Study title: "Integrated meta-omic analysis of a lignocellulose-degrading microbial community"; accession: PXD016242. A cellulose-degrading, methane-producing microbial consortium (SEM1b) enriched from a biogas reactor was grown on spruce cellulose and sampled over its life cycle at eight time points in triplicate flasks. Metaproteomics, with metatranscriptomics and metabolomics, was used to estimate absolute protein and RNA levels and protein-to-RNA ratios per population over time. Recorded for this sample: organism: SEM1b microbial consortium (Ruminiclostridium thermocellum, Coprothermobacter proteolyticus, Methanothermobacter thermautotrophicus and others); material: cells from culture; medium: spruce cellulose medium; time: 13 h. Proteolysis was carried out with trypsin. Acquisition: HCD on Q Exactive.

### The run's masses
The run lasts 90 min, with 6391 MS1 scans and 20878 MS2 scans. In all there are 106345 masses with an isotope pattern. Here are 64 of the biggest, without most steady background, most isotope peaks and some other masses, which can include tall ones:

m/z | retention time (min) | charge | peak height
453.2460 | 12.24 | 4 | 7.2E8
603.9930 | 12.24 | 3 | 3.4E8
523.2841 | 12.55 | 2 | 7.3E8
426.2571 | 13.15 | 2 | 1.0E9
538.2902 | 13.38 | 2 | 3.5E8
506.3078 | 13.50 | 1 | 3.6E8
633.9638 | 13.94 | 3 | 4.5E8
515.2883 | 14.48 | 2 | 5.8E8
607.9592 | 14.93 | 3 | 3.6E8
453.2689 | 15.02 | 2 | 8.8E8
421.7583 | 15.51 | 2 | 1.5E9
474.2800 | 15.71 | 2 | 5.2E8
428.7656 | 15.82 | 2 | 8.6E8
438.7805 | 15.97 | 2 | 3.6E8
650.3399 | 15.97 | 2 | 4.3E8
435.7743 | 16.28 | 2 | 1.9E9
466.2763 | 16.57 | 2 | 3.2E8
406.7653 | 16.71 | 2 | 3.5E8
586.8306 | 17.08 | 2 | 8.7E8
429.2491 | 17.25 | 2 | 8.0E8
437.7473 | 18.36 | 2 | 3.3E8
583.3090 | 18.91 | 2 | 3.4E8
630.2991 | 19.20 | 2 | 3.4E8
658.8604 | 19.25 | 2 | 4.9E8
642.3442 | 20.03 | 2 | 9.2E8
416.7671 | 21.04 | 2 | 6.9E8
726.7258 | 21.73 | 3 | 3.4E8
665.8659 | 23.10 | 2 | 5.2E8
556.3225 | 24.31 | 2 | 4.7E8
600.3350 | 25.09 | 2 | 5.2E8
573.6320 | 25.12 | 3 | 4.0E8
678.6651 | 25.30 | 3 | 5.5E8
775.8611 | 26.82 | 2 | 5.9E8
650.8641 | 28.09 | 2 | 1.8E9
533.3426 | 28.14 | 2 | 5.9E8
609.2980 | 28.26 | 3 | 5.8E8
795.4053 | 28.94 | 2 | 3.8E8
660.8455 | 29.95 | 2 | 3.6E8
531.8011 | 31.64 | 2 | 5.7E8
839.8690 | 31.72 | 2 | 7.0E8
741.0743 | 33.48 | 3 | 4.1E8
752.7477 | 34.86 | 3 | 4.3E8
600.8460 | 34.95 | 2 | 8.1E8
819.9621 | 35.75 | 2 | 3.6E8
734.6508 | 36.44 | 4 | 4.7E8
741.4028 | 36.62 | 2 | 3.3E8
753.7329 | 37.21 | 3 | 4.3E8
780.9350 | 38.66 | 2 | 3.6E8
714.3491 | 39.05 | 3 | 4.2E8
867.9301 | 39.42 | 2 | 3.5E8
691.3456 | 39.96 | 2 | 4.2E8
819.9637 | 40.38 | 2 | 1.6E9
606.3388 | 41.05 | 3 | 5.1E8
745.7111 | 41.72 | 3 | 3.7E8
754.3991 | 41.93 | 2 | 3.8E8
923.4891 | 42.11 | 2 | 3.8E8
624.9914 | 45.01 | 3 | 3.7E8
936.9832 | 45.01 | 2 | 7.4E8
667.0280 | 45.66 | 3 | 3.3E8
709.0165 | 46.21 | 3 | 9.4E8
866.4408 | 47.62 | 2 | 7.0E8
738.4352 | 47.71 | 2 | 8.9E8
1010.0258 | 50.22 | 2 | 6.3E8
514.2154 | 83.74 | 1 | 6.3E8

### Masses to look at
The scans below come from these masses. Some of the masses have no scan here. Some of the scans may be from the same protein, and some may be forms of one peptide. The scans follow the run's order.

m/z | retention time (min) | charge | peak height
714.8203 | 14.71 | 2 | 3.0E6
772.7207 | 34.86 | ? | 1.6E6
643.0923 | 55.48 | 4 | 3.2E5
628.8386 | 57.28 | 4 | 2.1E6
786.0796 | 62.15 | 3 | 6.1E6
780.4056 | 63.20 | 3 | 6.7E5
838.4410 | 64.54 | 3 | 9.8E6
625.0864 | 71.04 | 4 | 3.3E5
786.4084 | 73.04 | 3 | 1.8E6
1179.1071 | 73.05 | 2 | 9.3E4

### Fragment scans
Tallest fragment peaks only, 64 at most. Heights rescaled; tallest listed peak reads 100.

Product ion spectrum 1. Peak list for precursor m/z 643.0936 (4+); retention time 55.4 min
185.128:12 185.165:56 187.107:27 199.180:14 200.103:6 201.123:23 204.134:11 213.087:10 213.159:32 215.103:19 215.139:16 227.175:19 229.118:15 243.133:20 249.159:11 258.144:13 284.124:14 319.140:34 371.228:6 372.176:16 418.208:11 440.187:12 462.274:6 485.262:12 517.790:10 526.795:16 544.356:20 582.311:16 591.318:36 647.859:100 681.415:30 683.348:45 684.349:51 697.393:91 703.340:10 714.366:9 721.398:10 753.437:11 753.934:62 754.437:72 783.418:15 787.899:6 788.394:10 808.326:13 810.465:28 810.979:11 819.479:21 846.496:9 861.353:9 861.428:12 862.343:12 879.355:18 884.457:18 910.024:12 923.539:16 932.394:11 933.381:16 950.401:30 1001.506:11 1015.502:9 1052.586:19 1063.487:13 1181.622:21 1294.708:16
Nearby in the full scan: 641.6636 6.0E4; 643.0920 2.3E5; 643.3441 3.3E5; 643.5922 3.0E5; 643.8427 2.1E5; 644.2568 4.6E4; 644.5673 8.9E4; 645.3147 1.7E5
Proposed peptides: {"NGFVM[+15.9949]GEGAAILVLEELEHALK[+57.0215]R": "more likely than not, 65%"}
Fragment ions: 544.356 y4 | 681.415 y5 | 810.465 y6 | 923.539 y7 | 462.274 y7^2 | 1052.586 y8 | 526.795 y8^2 | 1181.622 y9 | 591.318 y9^2 | 1294.708 y10 | 647.859 y10^2 | 697.393 y11^2 | 753.934 y12^2 | 910.024 y16^2 | 319.140 b3 | 418.208 b4 | 808.326 b8 | 950.401 b10 | 1063.487 b11 | 517.790 y8-18^2 | 582.311 y9-18^2 | 861.353 b9-18 | 862.343 b9-17 | 932.394 b10-18 | 933.381 b10-17 | 185.128 internal AI | 185.165 internal LV-28 | 199.180 internal IL-28 | 200.103 internal GAA | 213.159 internal LV | 215.139 internal LE-28 | 227.175 internal IL | 243.133 internal LE | 372.176 internal LEE | 485.262 internal LEEL | 754.437 y12^2+i

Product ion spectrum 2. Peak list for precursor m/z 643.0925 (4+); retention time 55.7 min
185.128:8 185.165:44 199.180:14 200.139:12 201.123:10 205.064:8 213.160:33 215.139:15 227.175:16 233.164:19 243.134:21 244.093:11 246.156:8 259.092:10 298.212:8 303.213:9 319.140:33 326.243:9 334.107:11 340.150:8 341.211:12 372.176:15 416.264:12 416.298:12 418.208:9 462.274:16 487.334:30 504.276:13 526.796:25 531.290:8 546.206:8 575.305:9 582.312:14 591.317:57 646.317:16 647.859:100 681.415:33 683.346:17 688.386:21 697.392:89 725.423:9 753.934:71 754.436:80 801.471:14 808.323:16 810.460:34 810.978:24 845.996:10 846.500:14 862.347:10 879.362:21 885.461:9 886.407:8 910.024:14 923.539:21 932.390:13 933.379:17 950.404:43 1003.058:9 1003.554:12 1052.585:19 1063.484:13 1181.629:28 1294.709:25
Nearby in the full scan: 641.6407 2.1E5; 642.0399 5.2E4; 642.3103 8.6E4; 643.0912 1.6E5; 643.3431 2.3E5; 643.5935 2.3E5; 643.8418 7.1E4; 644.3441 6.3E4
Proposed peptides: {"NGFVM[+15.9949]GEGAAILVLEELEH[+57.0215]ALKR": "highly likely, 90%"}
Fragment ions: 303.213 y2 | 416.298 y3 | 487.334 y4 | 681.415 y5 | 341.211 y5^2 | 810.460 y6 | 923.539 y7 | 462.274 y7^2 | 1052.585 y8 | 526.796 y8^2 | 1181.629 y9 | 591.317 y9^2 | 1294.709 y10 | 647.859 y10^2 | 697.392 y11^2 | 753.934 y12^2 | 845.996 y14^2 | 910.024 y16^2 | 1003.058 y18^2 | 319.140 b3 | 418.208 b4 | 808.323 b8 | 879.362 b9 | 950.404 b10 | 1063.484 b11 | 200.139 y3-17^2 | 582.312 y9-18^2 | 688.386 y11-18^2 | 801.471 y13-18^2 | 862.347 b9-17 | 886.407 b10-64 | 932.390 b10-18 | 933.379 b10-17 | 185.128 internal AI | 185.165 internal LV-28 | 199.180 internal IL-28 | 205.064 internal M[+15.9949]G | 213.160 internal LV | 215.139 internal LE-28 | 227.175 internal IL | 243.134 internal LE | 244.093 internal GEG | 259.092 internal EE | 298.212 internal AIL | 326.243 internal ILV | 334.107 internal M[+15.9949]GE | 372.176 internal LEE | 754.436 y12^2+i | 846.500 y14^2+i | 1003.554 y18^2+i

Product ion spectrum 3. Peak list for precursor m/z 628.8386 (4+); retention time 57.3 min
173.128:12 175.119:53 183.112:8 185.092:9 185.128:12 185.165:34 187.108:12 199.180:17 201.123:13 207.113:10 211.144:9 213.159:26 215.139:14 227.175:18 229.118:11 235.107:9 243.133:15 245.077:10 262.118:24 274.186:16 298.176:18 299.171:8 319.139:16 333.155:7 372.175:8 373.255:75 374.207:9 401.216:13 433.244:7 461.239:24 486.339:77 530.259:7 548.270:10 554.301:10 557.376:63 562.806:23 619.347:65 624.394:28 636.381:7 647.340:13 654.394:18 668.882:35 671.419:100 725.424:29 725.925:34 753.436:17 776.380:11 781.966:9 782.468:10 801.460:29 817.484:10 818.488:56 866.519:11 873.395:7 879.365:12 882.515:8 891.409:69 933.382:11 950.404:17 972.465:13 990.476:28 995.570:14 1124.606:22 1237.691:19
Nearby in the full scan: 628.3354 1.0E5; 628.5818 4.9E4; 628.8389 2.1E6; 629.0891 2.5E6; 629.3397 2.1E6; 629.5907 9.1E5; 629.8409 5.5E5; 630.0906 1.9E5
Compared with scan 2, the neutral mass is about 57.02 Da lighter. The peaks in common include scan 2's b3, b9 and b10. Shifted by that mass: that scan's y5 to 624.394, y6 to 753.436, y7 to 866.519, y8 to 995.570, y9 to 1124.606.
Proposed peptides: {"NGFVM[+15.9949]GEGAAILVLEELEHALKR": "almost certain, 99%"}
Fragment ions: 175.119 y1 | 624.394 y5 | 753.436 y6 | 866.519 y7 | 995.570 y8 | 1124.606 y9 | 562.806 y9^2 | 1237.691 y10 | 619.347 y10^2 | 668.882 y11^2 | 725.424 y12^2 | 781.966 y13^2 | 817.484 y14^2 | 319.139 b3 | 879.365 b9 | 950.404 b10 | 933.382 b10-17 | 372.175 internal LEE | 725.925 y12^2+i | 782.468 y13^2+i

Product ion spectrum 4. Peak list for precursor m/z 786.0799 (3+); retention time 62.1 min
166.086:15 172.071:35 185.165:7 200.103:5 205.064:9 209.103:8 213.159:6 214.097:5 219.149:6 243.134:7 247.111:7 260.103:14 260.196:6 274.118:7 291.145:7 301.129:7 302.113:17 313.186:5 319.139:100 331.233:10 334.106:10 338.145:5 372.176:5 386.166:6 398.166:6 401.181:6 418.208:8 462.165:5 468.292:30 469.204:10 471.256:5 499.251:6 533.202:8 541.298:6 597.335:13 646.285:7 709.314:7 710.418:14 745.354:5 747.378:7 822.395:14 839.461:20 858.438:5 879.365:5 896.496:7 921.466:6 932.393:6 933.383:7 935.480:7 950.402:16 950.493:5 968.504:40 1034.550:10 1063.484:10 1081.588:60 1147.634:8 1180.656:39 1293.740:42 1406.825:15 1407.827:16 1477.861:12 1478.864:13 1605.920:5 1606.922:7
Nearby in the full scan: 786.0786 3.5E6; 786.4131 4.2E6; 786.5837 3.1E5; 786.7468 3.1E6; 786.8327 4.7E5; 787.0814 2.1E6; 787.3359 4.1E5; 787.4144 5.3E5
Relative to scan 3, the neutral mass is about 156.11 Da lighter. Recurring here: scan 3's b3, b9 and b10. Moved by the same mass: scan 3's y5 to 468.292 (y4 here), y6 to 597.335 (y5 here), y7 to 710.418 (y6 here), y8 to 839.461 (y7 here), y9 to 968.504 (y8 here).
Proposed peptides: {"NGFVM[+15.9949]GEGAAILVLEELEHALK": "almost certain, 99%"}
Fragment ions: 260.196 y2 | 331.233 y3 | 468.292 y4 | 597.335 y5 | 710.418 y6 | 839.461 y7 | 968.504 y8 | 1081.588 y9 | 541.298 y9^2 | 1180.656 y10 | 1293.740 y11 | 1406.825 y12 | 1477.861 y13 | 1605.920 y15 | 896.496 y17^2 | 172.071 b2 | 319.139 b3 | 418.208 b4 | 879.365 b9 | 950.402 b10 | 1063.484 b11 | 950.493 y8-18 | 301.129 b3-18 | 302.113 b3-17 | 401.181 b4-17 | 932.393 b10-18 | 933.383 b10-17 | 291.145 a3 | 185.165 internal LV-28 | 200.103 internal GAA | 205.064 internal M[+15.9949]G | 209.103 internal HA | 213.159 internal LV | 243.134 internal LE | 247.111 internal VM[+15.9949] | 313.186 internal GAAI | 334.106 internal M[+15.9949]GE | 338.145 internal EHA | 372.176 internal LEE | 1407.827 y12+i | 1478.864 y13+i | 1606.922 y15+i

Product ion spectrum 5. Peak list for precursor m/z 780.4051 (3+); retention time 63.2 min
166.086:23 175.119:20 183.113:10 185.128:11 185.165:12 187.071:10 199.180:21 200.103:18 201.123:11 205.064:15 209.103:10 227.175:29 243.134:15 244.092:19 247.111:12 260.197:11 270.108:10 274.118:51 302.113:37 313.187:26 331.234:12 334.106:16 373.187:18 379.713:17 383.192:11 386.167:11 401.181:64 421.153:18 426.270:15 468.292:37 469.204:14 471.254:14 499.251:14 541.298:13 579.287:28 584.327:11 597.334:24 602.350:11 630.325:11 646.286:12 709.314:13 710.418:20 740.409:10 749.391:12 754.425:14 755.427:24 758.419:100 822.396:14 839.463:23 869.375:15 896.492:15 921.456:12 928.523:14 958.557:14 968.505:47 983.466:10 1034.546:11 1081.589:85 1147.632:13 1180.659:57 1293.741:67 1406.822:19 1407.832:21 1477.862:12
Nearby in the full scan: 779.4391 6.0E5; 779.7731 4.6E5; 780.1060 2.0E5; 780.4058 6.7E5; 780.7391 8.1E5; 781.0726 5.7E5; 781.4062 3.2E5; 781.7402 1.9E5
Relative to scan 4, this peptide measures about 17.02 Da lighter. Shared peaks include that scan's y8, y9, y9^2, y10, y11, y12, y13 and y17^2. Moved by the same mass: that scan's b3 to 302.113, b4 to 401.181.
Proposed peptides: {"N[-17.0265]GFVM[+15.9949]GEGAAILVLEELEHALK": "more likely than not, 70%"}
Fragment ions: 260.197 y2 | 331.234 y3 | 468.292 y4 | 597.334 y5 | 710.418 y6 | 839.463 y7 | 968.505 y8 | 1081.589 y9 | 541.298 y9^2 | 1180.659 y10 | 1293.741 y11 | 1406.822 y12 | 1477.862 y13 | 896.492 y17^2 | 302.113 b3 | 401.181 b4 | 869.375 b10-64 | 274.118 a3 | 373.187 a4 | 185.128 internal AI | 187.071 internal GE | 199.180 internal IL-28 | 200.103 internal GAA | 205.064 internal M[+15.9949]G | 209.103 internal HA | 227.175 internal IL | 243.134 internal LE | 244.092 internal GEG | 247.111 internal VM[+15.9949] | 313.187 internal GAAI | 334.106 internal M[+15.9949]GE | 1407.832 y12+i

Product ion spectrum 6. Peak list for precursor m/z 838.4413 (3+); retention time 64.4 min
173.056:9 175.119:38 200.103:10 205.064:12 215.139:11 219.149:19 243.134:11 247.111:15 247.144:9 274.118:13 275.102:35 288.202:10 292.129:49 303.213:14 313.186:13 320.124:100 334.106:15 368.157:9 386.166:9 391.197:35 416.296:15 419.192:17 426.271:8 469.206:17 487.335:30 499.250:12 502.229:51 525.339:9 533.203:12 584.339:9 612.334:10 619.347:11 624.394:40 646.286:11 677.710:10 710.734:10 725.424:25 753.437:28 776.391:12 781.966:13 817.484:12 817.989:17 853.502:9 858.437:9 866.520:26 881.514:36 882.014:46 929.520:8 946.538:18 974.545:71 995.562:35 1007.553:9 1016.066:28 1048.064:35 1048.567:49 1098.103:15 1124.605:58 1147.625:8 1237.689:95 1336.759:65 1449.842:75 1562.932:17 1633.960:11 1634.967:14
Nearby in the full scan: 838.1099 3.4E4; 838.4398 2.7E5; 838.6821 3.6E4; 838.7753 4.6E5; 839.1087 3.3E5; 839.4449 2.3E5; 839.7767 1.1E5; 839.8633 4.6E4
Against scan 3, this peptide measures about 0.98 Da heavier. Shared peaks include scan 3's y7, y8, y9, y10, y10^2, y12^2, y13^2 and y14^2. Moved by the same mass: scan 3's b3 to 320.124.
Proposed peptides: {"N[+0.9840]GFVM[+15.9949]GEGAAILVLEELEHALKR": "highly likely, 95%"}
Fragment ions: 175.119 y1 | 303.213 y2 | 416.296 y3 | 487.335 y4 | 624.394 y5 | 753.437 y6 | 866.520 y7 | 995.562 y8 | 1124.605 y9 | 1237.689 y10 | 619.347 y10^2 | 1336.759 y11 | 1449.842 y12 | 725.424 y12^2 | 1562.932 y13 | 781.966 y13^2 | 1633.960 y14 | 817.484 y14^2 | 881.514 y16^2 | 974.545 y18^2 | 1048.064 y19^2 | 173.056 b2 | 320.124 b3 | 419.192 b4 | 1016.066 y19-64^2 | 502.229 b5-64 | 292.129 a3 | 391.197 a4 | 200.103 internal GAA | 205.064 internal M[+15.9949]G | 215.139 internal LE-28 | 219.149 internal FV-28 | 243.134 internal LE | 247.111 internal VM[+15.9949] | 247.144 internal FV | 313.186 internal GAAI | 334.106 internal M[+15.9949]GE | 817.989 y14^2+i | 882.014 y16^2+i | 1048.567 y19^2+i | 1634.967 y14+i

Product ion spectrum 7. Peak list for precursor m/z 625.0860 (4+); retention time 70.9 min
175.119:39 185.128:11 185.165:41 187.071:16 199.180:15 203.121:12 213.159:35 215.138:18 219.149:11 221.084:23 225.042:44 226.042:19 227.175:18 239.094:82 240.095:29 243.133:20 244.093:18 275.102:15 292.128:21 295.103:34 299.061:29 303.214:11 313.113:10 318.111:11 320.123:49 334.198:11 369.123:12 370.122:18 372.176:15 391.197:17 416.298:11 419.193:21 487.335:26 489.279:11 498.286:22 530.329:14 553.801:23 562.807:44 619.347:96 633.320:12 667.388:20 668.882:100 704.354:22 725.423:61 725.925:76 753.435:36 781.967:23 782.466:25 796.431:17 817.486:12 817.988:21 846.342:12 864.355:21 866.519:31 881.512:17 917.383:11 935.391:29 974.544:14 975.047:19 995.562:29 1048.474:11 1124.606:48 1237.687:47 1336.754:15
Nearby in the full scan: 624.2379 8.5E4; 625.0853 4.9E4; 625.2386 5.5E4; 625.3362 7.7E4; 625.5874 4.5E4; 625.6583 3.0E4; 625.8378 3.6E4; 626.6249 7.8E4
Against scan 6, this peptide measures about 15.99 Da lighter. Recurring here: scan 6's y10, y10^2, y11, y12^2, y13^2, y14^2, y16^2 and y18^2.
Proposed peptides: {"N[+0.9840]GFVMGEGAAILVLEELEHALKR": "almost certain, 98%"}
Fragment ions: 175.119 y1 | 303.214 y2 | 416.298 y3 | 487.335 y4 | 753.435 y6 | 866.519 y7 | 995.562 y8 | 498.286 y8^2 | 1124.606 y9 | 562.807 y9^2 | 1237.687 y10 | 619.347 y10^2 | 1336.754 y11 | 668.882 y11^2 | 725.423 y12^2 | 781.967 y13^2 | 817.486 y14^2 | 881.512 y16^2 | 974.544 y18^2 | 320.123 b3 | 419.193 b4 | 864.355 b9 | 935.391 b10 | 1048.474 b11 | 489.279 y8-18^2 | 553.801 y9-18^2 | 846.342 b9-18 | 917.383 b10-18 | 292.128 a3 | 391.197 a4 | 185.128 internal AI | 185.165 internal LV-28 | 187.071 internal GE | 199.180 internal IL-28 | 213.159 internal LV | 215.138 internal LE-28 | 227.175 internal IL | 243.133 internal LE | 244.093 internal GEG | 318.111 internal MGE | 372.176 internal LEE | 725.925 y12^2+i | 782.466 y13^2+i | 817.988 y14^2+i | 975.047 y18^2+i

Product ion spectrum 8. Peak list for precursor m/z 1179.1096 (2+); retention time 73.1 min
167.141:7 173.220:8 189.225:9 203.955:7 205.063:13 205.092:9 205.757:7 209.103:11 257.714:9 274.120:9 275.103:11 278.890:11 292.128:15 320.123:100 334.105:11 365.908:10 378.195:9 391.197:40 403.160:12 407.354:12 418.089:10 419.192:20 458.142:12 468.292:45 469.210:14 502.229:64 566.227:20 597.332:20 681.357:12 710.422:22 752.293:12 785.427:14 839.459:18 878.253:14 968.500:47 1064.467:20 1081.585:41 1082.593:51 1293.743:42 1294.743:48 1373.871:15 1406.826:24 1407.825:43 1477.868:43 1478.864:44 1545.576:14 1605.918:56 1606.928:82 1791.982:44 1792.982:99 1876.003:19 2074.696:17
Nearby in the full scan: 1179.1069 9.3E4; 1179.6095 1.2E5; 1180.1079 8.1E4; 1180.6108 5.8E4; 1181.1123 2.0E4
Relative to scan 4, the neutral mass is about 0.99 Da heavier. The peaks in common include that scan's y6, y7, y8, y9, y11, y12, y13 and y15. Shifted by that mass: scan 4's b3 to 320.123, b4 to 419.192, b11 to 1064.467.
Proposed peptides: {"N[+0.9840]GFVM[+15.9949]GEGAAILVLEELEHALK": "highly likely, 95%"}
Fragment ions: 468.292 y4 | 597.332 y5 | 710.422 y6 | 839.459 y7 | 968.500 y8 | 1081.585 y9 | 1293.743 y11 | 1406.826 y12 | 1477.868 y13 | 1605.918 y15 | 1791.982 y17 | 320.123 b3 | 419.192 b4 | 566.227 b5 | 752.293 b7 | 1064.467 b11 | 502.229 b5-64 | 292.128 a3 | 391.197 a4 | 205.063 internal M[+15.9949]G | 209.103 internal HA | 334.105 internal M[+15.9949]GE | 1082.593 y9+i | 1294.743 y11+i | 1478.864 y13+i | 1606.928 y15+i

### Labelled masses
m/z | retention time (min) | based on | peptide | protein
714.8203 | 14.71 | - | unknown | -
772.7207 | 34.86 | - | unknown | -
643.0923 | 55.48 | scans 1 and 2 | NGFVM[+15.9949]GEGAAILVLEELEH[+57.0215]ALKR | 3-oxoacyl-[acyl-carrier-protein] synthase 2 (A3DDY7)
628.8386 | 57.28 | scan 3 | NGFVM[+15.9949]GEGAAILVLEELEHALKR | 3-oxoacyl-[acyl-carrier-protein] synthase 2 (A3DDY7)
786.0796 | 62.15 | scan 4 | NGFVM[+15.9949]GEGAAILVLEELEHALK | 3-oxoacyl-[acyl-carrier-protein] synthase 2 (A3DDY7)
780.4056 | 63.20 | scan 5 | N[-17.0265]GFVM[+15.9949]GEGAAILVLEELEHALK (uncertain) | 3-oxoacyl-[acyl-carrier-protein] synthase 2 (A3DDY7), if the peptide is right
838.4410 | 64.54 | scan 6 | N[+0.9840]GFVM[+15.9949]GEGAAILVLEELEHALKR | 3-oxoacyl-[acyl-carrier-protein] synthase 2 (A3DDY7)
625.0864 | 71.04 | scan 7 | N[+0.9840]GFVMGEGAAILVLEELEHALKR | 3-oxoacyl-[acyl-carrier-protein] synthase 2 (A3DDY7)
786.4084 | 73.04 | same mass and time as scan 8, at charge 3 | N[+0.9840]GFVM[+15.9949]GEGAAILVLEELEHALK | 3-oxoacyl-[acyl-carrier-protein] synthase 2 (A3DDY7)
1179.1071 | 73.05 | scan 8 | N[+0.9840]GFVM[+15.9949]GEGAAILVLEELEHALK | 3-oxoacyl-[acyl-carrier-protein] synthase 2 (A3DDY7)

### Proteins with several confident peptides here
- Scans 2, 3, 4, 6, 7 and 8: 2 peptides of 3-oxoacyl-[acyl-carrier-protein] synthase 2 (Cthe_0932, A3DDY7, Acetivibrio thermocellus). These scans cover residues 226-248 of its 411 residues. Scans 1 and 5 may belong here too.